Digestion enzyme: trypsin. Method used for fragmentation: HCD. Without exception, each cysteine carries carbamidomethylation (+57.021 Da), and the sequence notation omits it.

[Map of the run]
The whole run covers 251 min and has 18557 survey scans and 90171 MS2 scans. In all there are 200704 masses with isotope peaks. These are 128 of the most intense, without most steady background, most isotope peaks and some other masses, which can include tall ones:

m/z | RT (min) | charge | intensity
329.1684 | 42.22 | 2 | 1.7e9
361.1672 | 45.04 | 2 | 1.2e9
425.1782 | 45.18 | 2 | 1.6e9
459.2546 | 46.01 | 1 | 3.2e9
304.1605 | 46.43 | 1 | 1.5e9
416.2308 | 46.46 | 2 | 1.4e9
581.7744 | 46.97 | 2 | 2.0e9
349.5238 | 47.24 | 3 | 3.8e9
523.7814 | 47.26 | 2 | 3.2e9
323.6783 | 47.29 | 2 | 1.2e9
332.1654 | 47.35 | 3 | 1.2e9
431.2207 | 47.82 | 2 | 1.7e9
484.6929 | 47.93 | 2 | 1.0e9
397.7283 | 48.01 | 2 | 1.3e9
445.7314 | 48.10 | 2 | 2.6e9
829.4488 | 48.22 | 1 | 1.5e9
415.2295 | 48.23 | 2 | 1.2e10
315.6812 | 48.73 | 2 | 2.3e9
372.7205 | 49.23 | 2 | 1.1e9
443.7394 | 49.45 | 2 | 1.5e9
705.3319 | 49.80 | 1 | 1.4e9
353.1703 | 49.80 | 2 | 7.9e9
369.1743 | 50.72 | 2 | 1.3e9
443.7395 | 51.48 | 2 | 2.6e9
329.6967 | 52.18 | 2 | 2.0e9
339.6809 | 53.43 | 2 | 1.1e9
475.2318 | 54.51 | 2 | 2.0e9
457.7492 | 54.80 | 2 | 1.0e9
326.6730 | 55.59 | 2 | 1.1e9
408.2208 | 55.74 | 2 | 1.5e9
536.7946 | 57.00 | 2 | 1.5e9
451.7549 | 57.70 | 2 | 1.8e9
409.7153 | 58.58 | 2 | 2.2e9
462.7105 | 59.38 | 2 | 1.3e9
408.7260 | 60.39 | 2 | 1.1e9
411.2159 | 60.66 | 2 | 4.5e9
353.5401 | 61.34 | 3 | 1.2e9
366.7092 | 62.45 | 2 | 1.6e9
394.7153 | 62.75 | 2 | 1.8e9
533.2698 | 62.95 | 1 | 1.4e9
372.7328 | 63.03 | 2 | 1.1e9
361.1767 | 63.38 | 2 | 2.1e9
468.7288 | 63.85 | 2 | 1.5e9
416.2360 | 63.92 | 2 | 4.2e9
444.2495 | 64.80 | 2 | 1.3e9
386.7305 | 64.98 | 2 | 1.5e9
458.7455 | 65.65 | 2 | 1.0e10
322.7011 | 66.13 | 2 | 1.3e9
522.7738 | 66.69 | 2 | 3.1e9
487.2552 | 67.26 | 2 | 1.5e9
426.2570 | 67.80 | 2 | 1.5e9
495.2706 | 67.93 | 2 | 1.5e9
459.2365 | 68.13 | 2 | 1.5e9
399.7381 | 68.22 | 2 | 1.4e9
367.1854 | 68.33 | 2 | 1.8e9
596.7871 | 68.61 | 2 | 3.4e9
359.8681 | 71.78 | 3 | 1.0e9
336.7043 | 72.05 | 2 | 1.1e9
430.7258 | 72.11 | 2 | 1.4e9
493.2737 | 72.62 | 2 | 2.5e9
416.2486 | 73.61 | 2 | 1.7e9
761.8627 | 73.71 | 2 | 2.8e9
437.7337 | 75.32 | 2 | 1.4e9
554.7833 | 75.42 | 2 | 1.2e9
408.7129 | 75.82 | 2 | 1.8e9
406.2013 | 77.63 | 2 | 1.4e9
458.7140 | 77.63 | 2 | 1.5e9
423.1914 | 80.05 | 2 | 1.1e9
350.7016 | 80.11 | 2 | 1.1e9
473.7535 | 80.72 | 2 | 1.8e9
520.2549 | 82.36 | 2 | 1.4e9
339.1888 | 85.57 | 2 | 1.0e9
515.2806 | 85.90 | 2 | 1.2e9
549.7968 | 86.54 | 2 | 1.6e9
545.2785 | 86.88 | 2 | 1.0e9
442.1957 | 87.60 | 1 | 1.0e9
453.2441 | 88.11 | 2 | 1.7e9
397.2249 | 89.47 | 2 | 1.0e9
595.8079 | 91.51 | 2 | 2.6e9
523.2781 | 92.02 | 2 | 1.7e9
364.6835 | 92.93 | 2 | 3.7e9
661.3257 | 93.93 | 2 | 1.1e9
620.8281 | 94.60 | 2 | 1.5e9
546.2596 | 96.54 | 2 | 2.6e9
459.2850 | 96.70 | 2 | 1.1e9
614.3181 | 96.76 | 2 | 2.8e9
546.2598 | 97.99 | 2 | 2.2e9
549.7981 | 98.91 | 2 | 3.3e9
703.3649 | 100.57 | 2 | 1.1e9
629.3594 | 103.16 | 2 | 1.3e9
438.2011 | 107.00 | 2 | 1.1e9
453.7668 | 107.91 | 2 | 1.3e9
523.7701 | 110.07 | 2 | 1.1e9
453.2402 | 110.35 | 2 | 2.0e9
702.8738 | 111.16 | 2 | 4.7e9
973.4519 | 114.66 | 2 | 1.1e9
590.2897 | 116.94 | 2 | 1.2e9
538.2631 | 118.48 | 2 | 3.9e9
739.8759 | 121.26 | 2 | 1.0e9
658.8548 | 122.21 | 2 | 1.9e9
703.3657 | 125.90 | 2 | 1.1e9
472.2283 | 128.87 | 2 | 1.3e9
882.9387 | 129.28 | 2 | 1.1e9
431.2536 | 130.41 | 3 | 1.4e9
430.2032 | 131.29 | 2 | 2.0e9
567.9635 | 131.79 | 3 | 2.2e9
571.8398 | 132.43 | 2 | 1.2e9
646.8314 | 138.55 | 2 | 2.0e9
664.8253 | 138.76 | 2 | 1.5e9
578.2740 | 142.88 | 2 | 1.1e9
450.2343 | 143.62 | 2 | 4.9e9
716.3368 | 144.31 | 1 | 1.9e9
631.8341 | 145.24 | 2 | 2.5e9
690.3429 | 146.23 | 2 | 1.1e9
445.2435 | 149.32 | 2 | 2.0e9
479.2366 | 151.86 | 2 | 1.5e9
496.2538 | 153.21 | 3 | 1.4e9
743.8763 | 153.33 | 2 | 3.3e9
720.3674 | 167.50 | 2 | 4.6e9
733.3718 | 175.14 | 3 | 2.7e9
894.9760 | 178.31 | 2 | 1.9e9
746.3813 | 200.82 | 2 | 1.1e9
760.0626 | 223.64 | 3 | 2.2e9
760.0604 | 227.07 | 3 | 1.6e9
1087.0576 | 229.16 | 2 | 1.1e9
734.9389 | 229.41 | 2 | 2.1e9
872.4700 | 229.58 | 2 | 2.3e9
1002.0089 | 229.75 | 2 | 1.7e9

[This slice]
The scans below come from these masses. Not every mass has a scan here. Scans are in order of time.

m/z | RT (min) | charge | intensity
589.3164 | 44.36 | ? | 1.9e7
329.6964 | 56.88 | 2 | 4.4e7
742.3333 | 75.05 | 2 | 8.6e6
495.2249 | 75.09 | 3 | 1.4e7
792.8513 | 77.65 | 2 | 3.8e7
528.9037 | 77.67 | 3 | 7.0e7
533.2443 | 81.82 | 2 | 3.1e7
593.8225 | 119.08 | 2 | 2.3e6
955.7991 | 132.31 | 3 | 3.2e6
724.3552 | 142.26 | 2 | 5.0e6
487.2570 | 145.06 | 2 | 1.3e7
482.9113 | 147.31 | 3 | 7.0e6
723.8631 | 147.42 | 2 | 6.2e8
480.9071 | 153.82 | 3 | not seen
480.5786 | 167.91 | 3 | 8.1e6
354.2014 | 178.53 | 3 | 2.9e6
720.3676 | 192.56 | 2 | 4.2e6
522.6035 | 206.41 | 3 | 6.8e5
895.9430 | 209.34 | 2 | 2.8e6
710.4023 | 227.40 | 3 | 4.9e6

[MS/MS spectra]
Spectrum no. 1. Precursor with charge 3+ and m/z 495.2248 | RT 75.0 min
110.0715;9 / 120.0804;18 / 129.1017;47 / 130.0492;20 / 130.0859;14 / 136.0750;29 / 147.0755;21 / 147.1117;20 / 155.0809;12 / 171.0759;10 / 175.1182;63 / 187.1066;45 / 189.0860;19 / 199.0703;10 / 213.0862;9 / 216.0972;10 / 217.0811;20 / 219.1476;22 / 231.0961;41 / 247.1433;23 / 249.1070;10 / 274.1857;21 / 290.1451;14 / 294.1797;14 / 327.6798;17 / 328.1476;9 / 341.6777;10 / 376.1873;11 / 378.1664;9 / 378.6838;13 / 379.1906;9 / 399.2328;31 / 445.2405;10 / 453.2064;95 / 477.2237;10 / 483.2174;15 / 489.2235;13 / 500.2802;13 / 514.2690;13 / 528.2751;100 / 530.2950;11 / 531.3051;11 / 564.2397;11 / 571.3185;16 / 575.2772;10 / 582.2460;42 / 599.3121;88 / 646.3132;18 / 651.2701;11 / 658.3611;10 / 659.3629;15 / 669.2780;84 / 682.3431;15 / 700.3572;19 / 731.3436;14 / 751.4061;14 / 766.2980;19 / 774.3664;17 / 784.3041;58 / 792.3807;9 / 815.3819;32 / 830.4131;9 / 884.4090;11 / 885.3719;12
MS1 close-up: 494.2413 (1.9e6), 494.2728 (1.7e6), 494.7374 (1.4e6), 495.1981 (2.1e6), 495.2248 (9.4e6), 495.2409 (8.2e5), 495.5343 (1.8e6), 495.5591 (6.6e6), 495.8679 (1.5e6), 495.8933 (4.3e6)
Peak labels: Imm-Y 136.0750; y1 175.1182; internal-TD-CO 189.0860; internal-TD-H2O 199.0703; internal-TD 217.0811; y2 290.1451; b6-H2O²⁺ 341.6777; b3 399.2328; y3 453.2064; precursor-H2O³⁺ 489.2235; a4 500.2802; b4 528.2751; y4-H2O 564.2397; a5 571.3185; y4 582.2460; b5 599.3121; y5-H2O 651.2701; y5 669.2780; b6-H2O 682.3431; b6 700.3572; y6-H2O 766.2980; y6 784.3041; b7 815.3819; b8-H2O 884.4090
Peptide matches: {"RELEATDSEYDR": 0.99}

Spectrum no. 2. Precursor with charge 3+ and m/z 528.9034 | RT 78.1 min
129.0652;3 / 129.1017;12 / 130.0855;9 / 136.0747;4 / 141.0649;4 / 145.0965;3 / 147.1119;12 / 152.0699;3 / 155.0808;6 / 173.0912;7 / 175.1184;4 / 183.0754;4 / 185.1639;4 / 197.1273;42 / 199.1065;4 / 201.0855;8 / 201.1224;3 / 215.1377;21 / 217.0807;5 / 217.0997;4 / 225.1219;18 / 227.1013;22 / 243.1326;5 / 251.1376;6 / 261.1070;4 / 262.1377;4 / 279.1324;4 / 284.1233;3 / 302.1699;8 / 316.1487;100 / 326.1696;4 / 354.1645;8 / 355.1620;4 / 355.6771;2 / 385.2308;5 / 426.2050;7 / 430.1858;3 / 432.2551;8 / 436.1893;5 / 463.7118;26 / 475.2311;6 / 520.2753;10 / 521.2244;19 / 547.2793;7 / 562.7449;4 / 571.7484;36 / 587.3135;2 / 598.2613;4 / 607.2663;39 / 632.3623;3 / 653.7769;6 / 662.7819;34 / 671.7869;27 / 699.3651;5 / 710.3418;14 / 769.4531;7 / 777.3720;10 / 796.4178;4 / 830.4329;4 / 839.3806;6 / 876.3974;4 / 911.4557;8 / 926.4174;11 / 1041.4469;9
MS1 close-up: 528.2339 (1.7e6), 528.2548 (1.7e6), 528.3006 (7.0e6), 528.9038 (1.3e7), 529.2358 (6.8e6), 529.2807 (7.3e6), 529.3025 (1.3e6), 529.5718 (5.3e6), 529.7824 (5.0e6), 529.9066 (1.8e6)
Peak labels: y1-H2O 129.1017; y1-NH3 130.0855; Imm-Y 136.0747; internal-AT-CO 145.0965; y1 147.1119; internal-AT-H2O 155.0808; internal-AT 173.0912; internal-EA-H2O 183.0754; internal-EA 201.0855; a2 215.1377; internal-TD 217.0807; b2-H2O 225.1219; b2 243.1326; b3-H2O 354.1645; y5²⁺ 355.6771; y3 432.2551; y7²⁺ 463.7118; y8²⁺ 521.2244; y4 547.2793; y9-H2O²⁺ 562.7449; y9²⁺ 571.7484; y10-H2O²⁺ 598.2613; y10²⁺ 607.2663; y11-H2O²⁺ 662.7819; y11²⁺ 671.7869; y5 710.3418; y6 839.3806; y7 926.4174; y8 1041.4469
Peptide matches: {"ELEATDSEYDREK": 0.99}

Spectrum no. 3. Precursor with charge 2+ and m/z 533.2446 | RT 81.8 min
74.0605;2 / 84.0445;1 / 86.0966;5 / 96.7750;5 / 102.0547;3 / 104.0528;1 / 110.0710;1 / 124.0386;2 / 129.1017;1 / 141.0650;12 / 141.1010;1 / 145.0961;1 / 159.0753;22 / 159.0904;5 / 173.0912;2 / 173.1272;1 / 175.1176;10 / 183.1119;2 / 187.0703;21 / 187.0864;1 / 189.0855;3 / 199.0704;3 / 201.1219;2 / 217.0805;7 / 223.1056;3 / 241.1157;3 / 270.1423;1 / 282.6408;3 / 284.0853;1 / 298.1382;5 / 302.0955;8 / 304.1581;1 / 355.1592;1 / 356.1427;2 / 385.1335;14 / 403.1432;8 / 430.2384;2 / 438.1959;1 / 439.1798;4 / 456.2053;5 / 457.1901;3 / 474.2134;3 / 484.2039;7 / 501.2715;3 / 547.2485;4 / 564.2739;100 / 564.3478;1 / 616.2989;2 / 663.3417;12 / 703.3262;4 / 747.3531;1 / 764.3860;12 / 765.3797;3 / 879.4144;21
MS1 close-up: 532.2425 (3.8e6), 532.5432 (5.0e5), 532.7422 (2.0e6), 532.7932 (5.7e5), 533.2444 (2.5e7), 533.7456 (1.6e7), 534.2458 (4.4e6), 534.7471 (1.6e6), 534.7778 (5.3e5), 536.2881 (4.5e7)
Peak labels: Imm-T 74.0605; Imm-E-H2O 84.0445; Imm-E 102.0547; a2 159.0753; internal-TV-CO 173.1272; y1 175.1176; internal-TV-H2O 183.1119; b2 187.0703; internal-DT-CO 189.0855; internal-DT-H2O 199.0704; internal-TV 201.1219; internal-DT 217.0805; y4²⁺ 282.6408; b3-H2O 284.0853; b3 302.0955; y2 304.1581; b4-H2O 385.1335; b4 403.1432; b5-H2O 484.2039; y4-NH3 547.2485; y4 564.2739; y5 663.3417; y6 764.3860; y7 879.4144
Peptide matches: {"GEDTVPYER": 0.99}

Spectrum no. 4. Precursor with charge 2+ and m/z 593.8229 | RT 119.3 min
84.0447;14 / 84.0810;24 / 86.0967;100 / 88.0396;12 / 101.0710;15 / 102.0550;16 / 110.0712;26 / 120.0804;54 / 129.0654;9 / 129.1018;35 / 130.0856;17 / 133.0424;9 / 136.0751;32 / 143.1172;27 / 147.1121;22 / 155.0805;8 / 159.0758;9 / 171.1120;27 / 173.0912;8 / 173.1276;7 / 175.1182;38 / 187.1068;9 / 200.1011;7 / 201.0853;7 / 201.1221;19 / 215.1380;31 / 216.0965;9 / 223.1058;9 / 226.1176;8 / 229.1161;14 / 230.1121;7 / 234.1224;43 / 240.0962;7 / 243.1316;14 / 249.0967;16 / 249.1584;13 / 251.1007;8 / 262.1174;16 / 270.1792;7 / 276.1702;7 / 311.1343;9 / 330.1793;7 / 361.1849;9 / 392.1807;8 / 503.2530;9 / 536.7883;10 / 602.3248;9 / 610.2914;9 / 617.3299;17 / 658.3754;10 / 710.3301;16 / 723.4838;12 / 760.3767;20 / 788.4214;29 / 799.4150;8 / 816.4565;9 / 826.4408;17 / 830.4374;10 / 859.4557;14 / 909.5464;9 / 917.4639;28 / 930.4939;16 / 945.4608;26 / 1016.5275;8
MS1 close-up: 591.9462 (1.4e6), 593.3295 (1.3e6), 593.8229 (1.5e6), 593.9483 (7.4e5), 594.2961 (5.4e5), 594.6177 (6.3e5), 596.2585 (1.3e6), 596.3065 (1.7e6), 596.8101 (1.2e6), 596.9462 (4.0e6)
Peak labels: Imm-E-H2O 84.0447; Imm-L/I 86.0967; Imm-D 88.0396; Imm-Q 101.0710; Imm-E 102.0550; a2 143.1172; b2 171.1120; y1 175.1182; b3 270.1792; y7 788.4214; y8 917.4639; y9 1016.5275
Peptide matches: {"GIVESQDLVAR": 0.55}

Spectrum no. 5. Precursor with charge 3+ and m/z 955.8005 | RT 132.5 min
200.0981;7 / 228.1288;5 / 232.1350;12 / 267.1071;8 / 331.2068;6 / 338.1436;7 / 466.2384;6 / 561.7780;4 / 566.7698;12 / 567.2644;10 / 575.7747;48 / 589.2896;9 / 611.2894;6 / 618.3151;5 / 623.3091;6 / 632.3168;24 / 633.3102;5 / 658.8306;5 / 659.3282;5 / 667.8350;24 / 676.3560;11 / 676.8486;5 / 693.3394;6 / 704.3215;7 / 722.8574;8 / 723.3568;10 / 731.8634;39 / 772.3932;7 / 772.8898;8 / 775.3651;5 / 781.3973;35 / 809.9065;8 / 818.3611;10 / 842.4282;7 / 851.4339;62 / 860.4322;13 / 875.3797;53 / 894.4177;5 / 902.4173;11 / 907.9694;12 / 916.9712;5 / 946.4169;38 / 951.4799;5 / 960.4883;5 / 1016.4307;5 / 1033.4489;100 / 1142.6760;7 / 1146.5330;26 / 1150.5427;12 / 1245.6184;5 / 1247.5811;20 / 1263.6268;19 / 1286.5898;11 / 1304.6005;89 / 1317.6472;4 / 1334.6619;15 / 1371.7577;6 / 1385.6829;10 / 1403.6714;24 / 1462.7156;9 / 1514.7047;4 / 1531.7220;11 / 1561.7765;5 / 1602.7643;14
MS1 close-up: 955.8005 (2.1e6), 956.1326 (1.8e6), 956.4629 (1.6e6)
Peak labels: b2 267.1071; y3 331.2068; b3 338.1436; b4 466.2384; b11-H2O²⁺ 566.7698; b11-NH3²⁺ 567.2644; b11²⁺ 575.7747; y5 589.2896; b12-H2O²⁺ 623.3091; b12²⁺ 632.3168; b13-H2O²⁺ 658.8306; b13-NH3²⁺ 659.3282; b13²⁺ 667.8350; y14-H2O²⁺ 693.3394; y6 704.3215; b14-H2O²⁺ 722.8574; b14-NH3²⁺ 723.3568; b14²⁺ 731.8634; b15-H2O²⁺ 772.3932; b15-NH3²⁺ 772.8898; b15²⁺ 781.3973; b16²⁺ 809.9065; y7 818.3611; b17-H2O²⁺ 851.4339; b17²⁺ 860.4322; y8 875.3797; b18-H2O²⁺ 907.9694; b18²⁺ 916.9712; y9 946.4169; b19-H2O²⁺ 951.4799; b19²⁺ 960.4883; y10-NH3 1016.4307; y10 1033.4489; y11 1146.5330; b11 1150.5427; b12-H2O 1245.6184; y12 1247.5811; b12 1263.6268; y13-H2O 1286.5898; y13 1304.6005; b13 1334.6619; y14 1403.6714; b14 1462.7156; y15-NH3 1514.7047; y15 1531.7220; b15 1561.7765; y16 1602.7643
Peptide matches: {"EHAKPISDSNAIAQVGTISAGNDEEVGR": 0.98}

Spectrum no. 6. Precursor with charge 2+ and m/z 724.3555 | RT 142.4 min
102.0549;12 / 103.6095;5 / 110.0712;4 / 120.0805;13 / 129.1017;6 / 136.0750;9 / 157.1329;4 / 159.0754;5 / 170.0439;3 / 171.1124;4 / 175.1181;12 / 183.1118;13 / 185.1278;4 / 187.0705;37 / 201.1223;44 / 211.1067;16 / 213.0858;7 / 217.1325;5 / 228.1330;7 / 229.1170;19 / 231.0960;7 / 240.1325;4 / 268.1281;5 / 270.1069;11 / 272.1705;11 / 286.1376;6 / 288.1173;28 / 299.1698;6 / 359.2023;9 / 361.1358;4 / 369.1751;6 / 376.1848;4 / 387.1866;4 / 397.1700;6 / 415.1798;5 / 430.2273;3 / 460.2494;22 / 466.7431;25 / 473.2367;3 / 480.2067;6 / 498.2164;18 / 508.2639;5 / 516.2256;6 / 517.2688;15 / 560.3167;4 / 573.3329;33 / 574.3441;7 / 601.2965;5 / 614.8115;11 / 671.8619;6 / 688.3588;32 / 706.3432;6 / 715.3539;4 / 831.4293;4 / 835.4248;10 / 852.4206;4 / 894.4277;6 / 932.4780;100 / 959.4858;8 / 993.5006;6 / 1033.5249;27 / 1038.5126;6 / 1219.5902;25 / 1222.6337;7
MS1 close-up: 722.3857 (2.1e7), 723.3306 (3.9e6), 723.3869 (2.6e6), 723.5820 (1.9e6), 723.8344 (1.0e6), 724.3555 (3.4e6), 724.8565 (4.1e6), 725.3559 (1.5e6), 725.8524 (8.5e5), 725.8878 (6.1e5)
Peak labels: a1 102.0549; Imm-F 120.0805; internal-GE-CO 159.0754; y1 175.1181; internal-GE 187.0705; a2 201.1223; b2-H2O 211.1067; internal-ET-H2O 213.0858; b2 229.1170; internal-ET 231.0960; b3-H2O 268.1281; internal-GET-H2O 270.1069; y2 272.1705; b3 286.1376; internal-GET 288.1173; y3 359.2023; internal-FN(+0.98)I 376.1848; a4 387.1866; b4-H2O 397.1700; b4 415.1798; y4 460.2494; y8²⁺ 466.7431; internal-PFN(+0.98)I 473.2367; b5-H2O 498.2164; y9-H2O²⁺ 508.2639; b5 516.2256; y9²⁺ 517.2688; y5 573.3329; y11-H2O²⁺ 601.2965; y6 688.3588; precursor-H2O²⁺ 715.3539; y7 835.4248; y8 932.4780; y9 1033.5249; y11 1219.5902
Peptide matches: {"EVGETPFN(+0.98)ITSPR": 0.99}

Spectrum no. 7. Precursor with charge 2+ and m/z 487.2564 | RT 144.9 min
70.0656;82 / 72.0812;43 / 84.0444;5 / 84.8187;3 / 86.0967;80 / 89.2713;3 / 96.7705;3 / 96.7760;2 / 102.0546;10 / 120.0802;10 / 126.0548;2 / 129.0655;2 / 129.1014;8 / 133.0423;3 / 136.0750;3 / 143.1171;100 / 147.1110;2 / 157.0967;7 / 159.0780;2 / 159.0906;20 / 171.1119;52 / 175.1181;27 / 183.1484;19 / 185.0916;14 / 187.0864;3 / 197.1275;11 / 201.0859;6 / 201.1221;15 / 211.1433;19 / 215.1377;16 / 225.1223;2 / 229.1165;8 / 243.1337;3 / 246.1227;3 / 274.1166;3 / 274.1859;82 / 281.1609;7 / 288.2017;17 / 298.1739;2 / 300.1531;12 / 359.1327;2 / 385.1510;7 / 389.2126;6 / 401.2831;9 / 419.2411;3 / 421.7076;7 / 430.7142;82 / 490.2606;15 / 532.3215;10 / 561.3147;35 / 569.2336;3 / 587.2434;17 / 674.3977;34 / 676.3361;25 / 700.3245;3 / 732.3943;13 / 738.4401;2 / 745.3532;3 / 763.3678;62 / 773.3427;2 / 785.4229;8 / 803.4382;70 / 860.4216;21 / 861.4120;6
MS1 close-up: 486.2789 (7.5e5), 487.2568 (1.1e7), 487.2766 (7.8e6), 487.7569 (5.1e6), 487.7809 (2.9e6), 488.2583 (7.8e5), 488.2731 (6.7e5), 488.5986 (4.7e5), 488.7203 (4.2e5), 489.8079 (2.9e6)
Peak labels: Imm-P 70.0656; Imm-V 72.0812; Imm-L/I 86.0967; internal-PS-CO 157.0967; Imm-W 159.0906; y1 175.1181; a2 183.1484; internal-PS 185.0916; b2 211.1433; internal-SW-CO 246.1227; internal-SW 274.1166; y2 274.1859; b3 298.1739; y3 389.2126; y7-H2O²⁺ 421.7076; y7²⁺ 430.7142; y4 490.2606; internal-PSWTD 587.2434; y5 676.3361; b6 700.3245; y6-H2O 745.3532; y6 763.3678; y7 860.4216
Peptide matches: {"LPSWTDVR": 0.99}

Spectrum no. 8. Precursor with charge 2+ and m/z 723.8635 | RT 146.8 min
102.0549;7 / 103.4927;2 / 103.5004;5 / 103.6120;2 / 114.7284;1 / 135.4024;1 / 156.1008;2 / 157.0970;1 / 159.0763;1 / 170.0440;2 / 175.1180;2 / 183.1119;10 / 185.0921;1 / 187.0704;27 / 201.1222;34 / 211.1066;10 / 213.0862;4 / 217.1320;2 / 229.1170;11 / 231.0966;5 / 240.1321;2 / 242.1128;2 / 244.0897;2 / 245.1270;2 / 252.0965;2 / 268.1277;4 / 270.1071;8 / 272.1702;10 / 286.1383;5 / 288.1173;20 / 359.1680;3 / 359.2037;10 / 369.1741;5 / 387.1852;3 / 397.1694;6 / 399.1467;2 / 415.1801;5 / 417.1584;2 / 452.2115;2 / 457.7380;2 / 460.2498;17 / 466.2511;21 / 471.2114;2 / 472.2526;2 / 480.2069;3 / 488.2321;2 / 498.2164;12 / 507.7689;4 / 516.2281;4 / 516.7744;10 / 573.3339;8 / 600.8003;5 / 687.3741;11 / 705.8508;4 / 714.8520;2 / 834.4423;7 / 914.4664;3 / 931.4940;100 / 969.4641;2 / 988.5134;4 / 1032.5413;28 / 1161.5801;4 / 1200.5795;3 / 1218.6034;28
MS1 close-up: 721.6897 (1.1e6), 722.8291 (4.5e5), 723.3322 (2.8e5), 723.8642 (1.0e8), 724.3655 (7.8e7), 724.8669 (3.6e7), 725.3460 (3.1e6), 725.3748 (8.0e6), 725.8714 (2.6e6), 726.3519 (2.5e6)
Against scan 6, this peptide measures about 0.98 Da lighter. The peaks in common include that scan's b3, b4, b5, y1, y2, y3, y4 and y5. Moved by the same mass, divided by the ion's charge: that scan's y6 to 687.3741, y7 to 834.4423, y8 to 931.4940, y8²⁺ to 466.2511, y9 to 1032.5413.
Peak labels: a1 102.0549; internal-VG 157.0970; internal-GE-CO 159.0763; y1 175.1180; internal-SP 185.0921; internal-GE 187.0704; a2 201.1222; b2-H2O 211.1066; internal-ET-H2O 213.0862; internal-PF-CO 217.1320; b2 229.1170; internal-ET 231.0966; internal-PF 245.1270; b3-H2O 268.1277; internal-GET-H2O 270.1071; y2 272.1702; b3 286.1383; internal-GET 288.1173; internal-PFN 359.1680; y3 359.2037; a4 387.1852; b4-H2O 397.1694; b4 415.1801; y8-NH3²⁺ 457.7380; y4 460.2498; y8²⁺ 466.2511; internal-PFNI 472.2526; a5 488.2321; b5-H2O 498.2164; y9-H2O²⁺ 507.7689; b5 516.2281; y9²⁺ 516.7744; y5 573.3339; y11-H2O²⁺ 600.8003; y6 687.3741; precursor-H2O²⁺ 714.8520; y7 834.4423; y8-NH3 914.4664; y8 931.4940; b9-H2O 969.4641; y9 1032.5413; y10 1161.5801; y11 1218.6034
Peptide matches: {"EVGETPFNITSPR": 0.99}

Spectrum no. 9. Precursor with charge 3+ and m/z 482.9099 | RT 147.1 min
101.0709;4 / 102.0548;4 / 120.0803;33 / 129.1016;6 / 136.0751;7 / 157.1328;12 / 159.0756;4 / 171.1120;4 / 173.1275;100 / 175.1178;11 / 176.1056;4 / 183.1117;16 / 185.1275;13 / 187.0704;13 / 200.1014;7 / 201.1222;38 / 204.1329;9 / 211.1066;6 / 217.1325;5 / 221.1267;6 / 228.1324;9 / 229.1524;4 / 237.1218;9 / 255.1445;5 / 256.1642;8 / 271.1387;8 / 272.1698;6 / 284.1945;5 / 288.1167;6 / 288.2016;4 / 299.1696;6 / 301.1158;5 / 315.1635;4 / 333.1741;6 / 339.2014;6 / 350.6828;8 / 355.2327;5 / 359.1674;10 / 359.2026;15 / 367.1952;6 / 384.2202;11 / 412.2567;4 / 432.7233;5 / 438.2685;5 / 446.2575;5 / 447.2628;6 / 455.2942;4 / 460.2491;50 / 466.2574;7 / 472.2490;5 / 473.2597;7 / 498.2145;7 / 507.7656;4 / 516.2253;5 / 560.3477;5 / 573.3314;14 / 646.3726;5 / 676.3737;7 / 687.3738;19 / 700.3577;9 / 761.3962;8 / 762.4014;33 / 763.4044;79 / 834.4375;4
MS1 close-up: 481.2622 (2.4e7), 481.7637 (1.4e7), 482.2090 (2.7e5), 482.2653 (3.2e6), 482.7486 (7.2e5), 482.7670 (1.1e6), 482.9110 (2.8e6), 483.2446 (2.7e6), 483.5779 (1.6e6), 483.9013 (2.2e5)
Same neutral mass as scan 8, at another charge and at about the same time. Recurring here: scan 8's b5, y1, y2, y3, y4, y5, y6 and y7.
Peak labels: a1 102.0548; Imm-F 120.0803; y1 175.1178; a2 201.1222; b2-H2O 211.1066; y2-NH3 255.1445; y2 272.1698; internal-GET 288.1167; internal-PFN 359.1674; y3 359.2026; y4 460.2491; internal-PFNI 472.2490; b5-H2O 498.2145; y9-H2O²⁺ 507.7656; b5 516.2253; y5 573.3314; y6 687.3738; y7 834.4375
Peptide matches: {"EVGETPFNITSPR": 0.99}

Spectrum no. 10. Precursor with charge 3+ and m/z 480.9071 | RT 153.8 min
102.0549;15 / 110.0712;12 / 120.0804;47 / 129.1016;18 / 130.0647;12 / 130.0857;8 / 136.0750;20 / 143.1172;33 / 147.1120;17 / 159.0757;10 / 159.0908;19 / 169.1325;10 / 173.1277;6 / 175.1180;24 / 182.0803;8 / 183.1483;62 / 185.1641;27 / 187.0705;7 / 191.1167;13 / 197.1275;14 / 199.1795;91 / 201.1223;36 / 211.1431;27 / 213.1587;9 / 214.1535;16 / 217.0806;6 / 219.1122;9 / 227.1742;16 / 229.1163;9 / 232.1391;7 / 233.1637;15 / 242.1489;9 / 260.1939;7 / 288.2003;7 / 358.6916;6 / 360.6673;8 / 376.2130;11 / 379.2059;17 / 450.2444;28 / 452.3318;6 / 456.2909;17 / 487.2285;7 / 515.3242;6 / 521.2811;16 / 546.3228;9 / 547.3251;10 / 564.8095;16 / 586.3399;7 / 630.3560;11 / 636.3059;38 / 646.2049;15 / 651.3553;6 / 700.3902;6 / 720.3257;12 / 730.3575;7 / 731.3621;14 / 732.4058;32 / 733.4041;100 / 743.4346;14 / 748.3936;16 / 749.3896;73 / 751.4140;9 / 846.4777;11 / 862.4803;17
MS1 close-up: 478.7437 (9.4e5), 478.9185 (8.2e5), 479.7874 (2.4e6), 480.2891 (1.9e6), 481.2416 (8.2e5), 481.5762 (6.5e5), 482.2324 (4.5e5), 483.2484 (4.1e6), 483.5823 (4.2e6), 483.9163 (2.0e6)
Peak labels: Imm-E 102.0549; Imm-F 120.0804; y1 175.1180; y2 232.1391; a2 233.1637; y3 379.2059; y4 450.2444; y5 521.2811; y6 636.3059; y7 749.3896
Peptide matches: {"FLSNTELN(+0.98)AAFGR": 0.99}

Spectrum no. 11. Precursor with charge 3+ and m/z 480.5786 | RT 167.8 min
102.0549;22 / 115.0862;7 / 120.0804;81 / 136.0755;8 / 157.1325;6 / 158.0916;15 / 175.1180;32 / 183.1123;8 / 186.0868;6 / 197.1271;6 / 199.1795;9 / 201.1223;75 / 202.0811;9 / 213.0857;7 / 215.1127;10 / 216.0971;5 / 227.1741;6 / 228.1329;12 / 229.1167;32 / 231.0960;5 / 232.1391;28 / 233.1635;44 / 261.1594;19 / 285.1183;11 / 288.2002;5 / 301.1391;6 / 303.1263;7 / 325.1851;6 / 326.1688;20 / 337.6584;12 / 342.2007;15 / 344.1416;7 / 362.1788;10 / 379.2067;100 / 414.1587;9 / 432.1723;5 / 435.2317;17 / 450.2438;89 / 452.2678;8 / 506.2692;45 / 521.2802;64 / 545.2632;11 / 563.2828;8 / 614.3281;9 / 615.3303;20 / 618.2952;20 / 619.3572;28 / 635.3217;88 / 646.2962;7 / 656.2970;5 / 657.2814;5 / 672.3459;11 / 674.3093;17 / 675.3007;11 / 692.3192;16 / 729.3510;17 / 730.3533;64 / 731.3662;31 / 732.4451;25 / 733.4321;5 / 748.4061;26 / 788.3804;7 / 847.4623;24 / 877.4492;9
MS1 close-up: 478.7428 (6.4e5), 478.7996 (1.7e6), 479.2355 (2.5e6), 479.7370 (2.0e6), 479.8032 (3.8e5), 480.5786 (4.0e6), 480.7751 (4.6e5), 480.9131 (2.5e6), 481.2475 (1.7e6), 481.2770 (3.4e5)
Against scan 10, the neutral mass is about 0.99 Da lighter. Shared peaks include that scan's y1, y2, y3, y4 and y5. Moved by the same mass: that scan's y6 to 635.3217, y7 to 748.4061.
Peak labels: Imm-E 102.0549; Imm-F 120.0804; y1-NH3 158.0916; y1 175.1180; internal-LS-H2O 183.1123; internal-NA 186.0868; internal-LS 201.1223; internal-SN 202.0811; internal-TE-H2O 213.0857; y2-NH3 215.1127; internal-NT 216.0971; internal-LN 228.1329; internal-TE 231.0960; y2 232.1391; a2 233.1635; b2 261.1594; internal-SNT-H2O 285.1183; internal-SNT 303.1263; y3-NH3 362.1788; y3 379.2067; internal-SNTE 432.1723; y4 450.2438; y5 521.2802; b5-H2O 545.2632; b5 563.2828; y6-NH3 618.2952; y6 635.3217; b6-H2O 674.3093; b6-NH3 675.3007; b6 692.3192; y7 748.4061; b7-NH3 788.3804; y8 877.4492
Peptide matches: {"FLSNTELNAAFGR": 0.99}

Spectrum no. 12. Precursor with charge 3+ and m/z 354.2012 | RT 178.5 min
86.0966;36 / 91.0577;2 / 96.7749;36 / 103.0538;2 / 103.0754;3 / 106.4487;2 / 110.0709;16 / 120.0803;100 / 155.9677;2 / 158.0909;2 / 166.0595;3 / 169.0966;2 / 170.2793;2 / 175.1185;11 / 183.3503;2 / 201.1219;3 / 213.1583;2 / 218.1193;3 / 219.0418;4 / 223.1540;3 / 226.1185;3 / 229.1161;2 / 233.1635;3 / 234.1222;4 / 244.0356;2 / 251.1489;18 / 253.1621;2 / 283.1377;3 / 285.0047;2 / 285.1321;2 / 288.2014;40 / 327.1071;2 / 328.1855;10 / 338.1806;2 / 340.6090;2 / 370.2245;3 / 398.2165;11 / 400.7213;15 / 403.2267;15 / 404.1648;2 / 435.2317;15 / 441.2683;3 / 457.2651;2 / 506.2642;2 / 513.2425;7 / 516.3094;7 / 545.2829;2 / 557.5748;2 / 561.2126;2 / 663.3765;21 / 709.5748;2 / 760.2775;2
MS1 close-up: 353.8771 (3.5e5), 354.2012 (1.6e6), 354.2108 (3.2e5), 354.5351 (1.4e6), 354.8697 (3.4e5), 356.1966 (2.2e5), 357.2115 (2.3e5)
Peak labels: Imm-L/I 86.0966; Imm-H 110.0709; Imm-F 120.0803; y1-NH3 158.0909; y1 175.1185; internal-LD-CO 201.1219; internal-LH-CO 223.1540; internal-LD 229.1161; a2 233.1635; internal-LH 251.1489; internal-HF 285.1321; y2 288.2014; a3 370.2245; b3 398.2165; y6²⁺ 400.7213; y3 403.2267; y7²⁺ 457.2651; internal-HFLD 513.2425; y4 516.3094; b4 545.2829; y5 663.3765
Peptide matches: {"FLHFLDLR": 0.99}

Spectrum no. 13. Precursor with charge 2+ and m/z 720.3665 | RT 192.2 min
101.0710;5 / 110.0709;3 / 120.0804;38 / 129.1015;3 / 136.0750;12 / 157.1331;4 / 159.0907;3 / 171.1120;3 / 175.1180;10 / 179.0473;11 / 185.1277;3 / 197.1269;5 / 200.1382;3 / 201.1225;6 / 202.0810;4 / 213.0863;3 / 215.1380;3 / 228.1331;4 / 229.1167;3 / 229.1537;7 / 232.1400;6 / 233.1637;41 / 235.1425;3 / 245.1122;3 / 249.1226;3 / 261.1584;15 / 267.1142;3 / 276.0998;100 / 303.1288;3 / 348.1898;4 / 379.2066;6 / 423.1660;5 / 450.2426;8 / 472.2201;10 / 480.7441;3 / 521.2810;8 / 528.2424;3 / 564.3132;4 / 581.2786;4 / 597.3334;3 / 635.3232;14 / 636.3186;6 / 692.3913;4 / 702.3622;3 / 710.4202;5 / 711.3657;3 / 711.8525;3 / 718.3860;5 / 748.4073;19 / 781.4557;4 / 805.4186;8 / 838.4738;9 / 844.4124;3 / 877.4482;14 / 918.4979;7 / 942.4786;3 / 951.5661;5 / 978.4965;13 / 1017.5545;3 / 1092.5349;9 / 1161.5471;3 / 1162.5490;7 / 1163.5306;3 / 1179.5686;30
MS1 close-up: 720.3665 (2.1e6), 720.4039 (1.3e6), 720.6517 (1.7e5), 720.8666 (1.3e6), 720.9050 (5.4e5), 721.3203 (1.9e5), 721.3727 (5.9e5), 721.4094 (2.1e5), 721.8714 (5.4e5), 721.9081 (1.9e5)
Same neutral mass as scan 11, in a different charge state, but 24 min later. Shared peaks include scan 11's y1, y2, y3, y4, y5, y6, y7 and y8.
Peak labels: Imm-F 120.0804; y1 175.1180; internal-LN-CO 200.1382; internal-LS 201.1225; internal-SN 202.0810; internal-LN 228.1331; y2 232.1400; a2 233.1637; b2 261.1584; internal-SNT 303.1288; b3 348.1898; y3 379.2066; y4 450.2426; y9-H2O²⁺ 480.7441; y5 521.2810; y11-H2O²⁺ 581.2786; y6 635.3232; precursor-H2O²⁺ 711.3657; precursor-NH3²⁺ 711.8525; y7 748.4073; y8 877.4482; y9 978.4965; y10 1092.5349; y11-NH3 1162.5490; y11 1179.5686
Peptide matches: {"FLSNTELNAAFGR": 0.99}

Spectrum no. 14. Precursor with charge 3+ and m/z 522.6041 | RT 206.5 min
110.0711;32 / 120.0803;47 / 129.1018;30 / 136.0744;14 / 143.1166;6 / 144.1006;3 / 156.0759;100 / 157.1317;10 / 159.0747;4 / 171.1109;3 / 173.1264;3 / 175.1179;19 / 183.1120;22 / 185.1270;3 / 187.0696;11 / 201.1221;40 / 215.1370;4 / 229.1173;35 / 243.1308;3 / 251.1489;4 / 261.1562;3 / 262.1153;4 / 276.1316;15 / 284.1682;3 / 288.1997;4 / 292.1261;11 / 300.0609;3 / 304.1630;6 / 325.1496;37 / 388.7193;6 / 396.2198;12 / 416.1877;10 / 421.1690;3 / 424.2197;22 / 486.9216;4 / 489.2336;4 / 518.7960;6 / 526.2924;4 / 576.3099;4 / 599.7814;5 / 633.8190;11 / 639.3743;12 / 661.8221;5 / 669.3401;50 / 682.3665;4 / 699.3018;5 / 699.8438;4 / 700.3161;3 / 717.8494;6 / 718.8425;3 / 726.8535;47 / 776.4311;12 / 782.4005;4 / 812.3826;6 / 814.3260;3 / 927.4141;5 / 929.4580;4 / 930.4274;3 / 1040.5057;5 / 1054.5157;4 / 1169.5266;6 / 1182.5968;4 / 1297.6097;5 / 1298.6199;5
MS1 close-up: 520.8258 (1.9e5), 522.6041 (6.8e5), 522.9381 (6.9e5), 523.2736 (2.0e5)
Peak labels: Imm-H 110.0711; Imm-F 120.0803; y1 156.0759; internal-DA-CO 159.0747; internal-DA 187.0696; a2 201.1221; internal-IE-CO 215.1370; b2 229.1173; internal-IE 243.1308; internal-LH 251.1489; internal-FL 261.1562; y2 284.1682; y6²⁺ 388.7193; y8²⁺ 518.7960; y4 526.2924; y9²⁺ 576.3099; y10²⁺ 633.8190; y5 639.3743; y11²⁺ 669.3401; y12-H2O²⁺ 717.8494; y12²⁺ 726.8535; y6 776.4311; b8 927.4141; b9 1040.5057
Peptide matches: {"LDADDFLHIIEKH": 0.99}

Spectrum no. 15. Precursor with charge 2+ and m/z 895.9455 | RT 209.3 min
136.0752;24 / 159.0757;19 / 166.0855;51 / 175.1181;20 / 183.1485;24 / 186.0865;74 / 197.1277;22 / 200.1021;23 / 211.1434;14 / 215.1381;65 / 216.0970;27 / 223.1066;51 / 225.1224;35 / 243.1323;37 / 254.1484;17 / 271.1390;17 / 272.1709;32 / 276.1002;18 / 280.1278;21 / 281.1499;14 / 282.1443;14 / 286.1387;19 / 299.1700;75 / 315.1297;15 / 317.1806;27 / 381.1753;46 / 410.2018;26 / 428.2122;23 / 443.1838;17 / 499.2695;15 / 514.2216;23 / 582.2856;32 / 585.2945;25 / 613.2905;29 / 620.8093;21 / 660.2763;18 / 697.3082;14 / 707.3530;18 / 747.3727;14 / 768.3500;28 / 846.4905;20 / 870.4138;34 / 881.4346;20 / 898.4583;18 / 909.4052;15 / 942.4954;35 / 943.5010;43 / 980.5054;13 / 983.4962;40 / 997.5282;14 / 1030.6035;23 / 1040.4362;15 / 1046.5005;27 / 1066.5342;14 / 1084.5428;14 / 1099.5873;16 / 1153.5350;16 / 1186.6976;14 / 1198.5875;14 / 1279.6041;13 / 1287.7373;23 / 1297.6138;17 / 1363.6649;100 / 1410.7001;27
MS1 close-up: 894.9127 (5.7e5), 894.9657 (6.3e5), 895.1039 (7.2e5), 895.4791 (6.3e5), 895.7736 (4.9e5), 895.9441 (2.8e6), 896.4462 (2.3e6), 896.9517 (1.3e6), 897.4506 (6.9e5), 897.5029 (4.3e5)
Peak labels: Imm-Y 136.0752; y1 166.0855; a2 215.1381; internal-TGG 216.0970; y2 223.1066; b2-H2O 225.1224; b2 243.1323; y3 280.1278; b3-H2O 282.1443; internal-LGQ 299.1700; y4 381.1753; b4-H2O 410.2018; b4 428.2122; internal-PIIMHD 707.3530; b13-H2O²⁺ 747.3727; y8 909.4052; y9 1040.4362; y10 1153.5350; b11-H2O 1279.6041; b11 1297.6138; y12 1363.6649; b12 1410.7001
Peptide matches: {"ELGQPIIMHDYITGGF": 0.99}

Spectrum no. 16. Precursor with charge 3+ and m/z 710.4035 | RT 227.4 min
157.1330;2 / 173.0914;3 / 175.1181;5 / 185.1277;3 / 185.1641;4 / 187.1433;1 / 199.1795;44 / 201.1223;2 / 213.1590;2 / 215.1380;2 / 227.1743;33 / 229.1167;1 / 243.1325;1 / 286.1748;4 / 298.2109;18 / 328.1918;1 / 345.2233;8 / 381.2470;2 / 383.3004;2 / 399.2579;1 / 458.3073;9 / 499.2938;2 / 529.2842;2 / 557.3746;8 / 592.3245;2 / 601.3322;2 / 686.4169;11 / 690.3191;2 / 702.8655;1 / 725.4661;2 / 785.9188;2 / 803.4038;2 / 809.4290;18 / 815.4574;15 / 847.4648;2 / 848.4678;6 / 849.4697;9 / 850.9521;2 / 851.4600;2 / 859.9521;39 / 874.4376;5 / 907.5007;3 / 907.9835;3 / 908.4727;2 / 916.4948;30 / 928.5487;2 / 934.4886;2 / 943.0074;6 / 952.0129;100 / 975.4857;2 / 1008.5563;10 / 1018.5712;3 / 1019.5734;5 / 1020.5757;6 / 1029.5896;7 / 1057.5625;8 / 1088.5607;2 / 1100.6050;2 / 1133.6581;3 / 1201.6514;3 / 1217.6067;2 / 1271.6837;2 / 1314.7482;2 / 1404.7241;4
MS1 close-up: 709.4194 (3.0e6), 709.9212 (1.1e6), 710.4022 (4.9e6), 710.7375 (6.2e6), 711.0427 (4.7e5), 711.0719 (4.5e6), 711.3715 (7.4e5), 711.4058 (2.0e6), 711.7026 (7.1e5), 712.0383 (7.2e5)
Peak labels: internal-LA-CO 157.1330; y1 175.1181; internal-LA 185.1277; internal-VI-CO 185.1641; internal-LT-CO 187.1433; a2 199.1795; internal-EV-CO 201.1223; internal-VI 213.1590; internal-LT 215.1380; b2 227.1743; internal-EV 229.1167; internal-LE 243.1325; internal-ALT 286.1748; b3 298.2109; y3 345.2233; internal-LALT 399.2579; y4 458.3073; y5 557.3746; b11-H2O²⁺ 592.3245; b11²⁺ 601.3322; y6 686.4169; y12²⁺ 702.8655; b7 725.4661; y14²⁺ 809.4290; y7 815.4574; y15-H2O²⁺ 850.9521; y15-H2O²⁺ iso1 851.4600; y15²⁺ 859.9521; y16-NH3²⁺ 907.9835; y16²⁺ 916.4948; y8 928.5487; y17-H2O²⁺ 943.0074; y17²⁺ 952.0129; y18²⁺ 1008.5563; y9 1029.5896; b10 1100.6050; b11 1201.6514; y12 1404.7241
Peptide matches: {"LLALTGRPYDTLEEVIGLR": 0.99}

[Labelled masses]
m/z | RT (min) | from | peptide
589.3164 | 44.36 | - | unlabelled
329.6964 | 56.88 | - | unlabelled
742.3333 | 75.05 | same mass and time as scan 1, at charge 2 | RELEATDSEYDR
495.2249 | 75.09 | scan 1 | RELEATDSEYDR
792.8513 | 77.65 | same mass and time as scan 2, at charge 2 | ELEATDSEYDREK
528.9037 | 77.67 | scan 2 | ELEATDSEYDREK
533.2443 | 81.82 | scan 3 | GEDTVPYER
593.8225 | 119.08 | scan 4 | GIVESQDLVAR (uncertain)
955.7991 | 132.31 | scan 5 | EHAKPISDSNAIAQVGTISAGNDEEVGR
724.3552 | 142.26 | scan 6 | EVGETPFN(+0.98)ITSPR
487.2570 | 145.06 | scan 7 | LPSWTDVR
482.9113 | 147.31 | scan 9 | EVGETPFNITSPR
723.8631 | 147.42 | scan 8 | EVGETPFNITSPR
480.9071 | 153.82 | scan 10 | FLSNTELN(+0.98)AAFGR
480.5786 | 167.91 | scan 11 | FLSNTELNAAFGR
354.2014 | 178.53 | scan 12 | FLHFLDLR
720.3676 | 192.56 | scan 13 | FLSNTELNAAFGR
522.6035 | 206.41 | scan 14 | LDADDFLHIIEKH
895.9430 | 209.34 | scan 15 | ELGQPIIMHDYITGGF
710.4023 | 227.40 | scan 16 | LLALTGRPYDTLEEVIGLR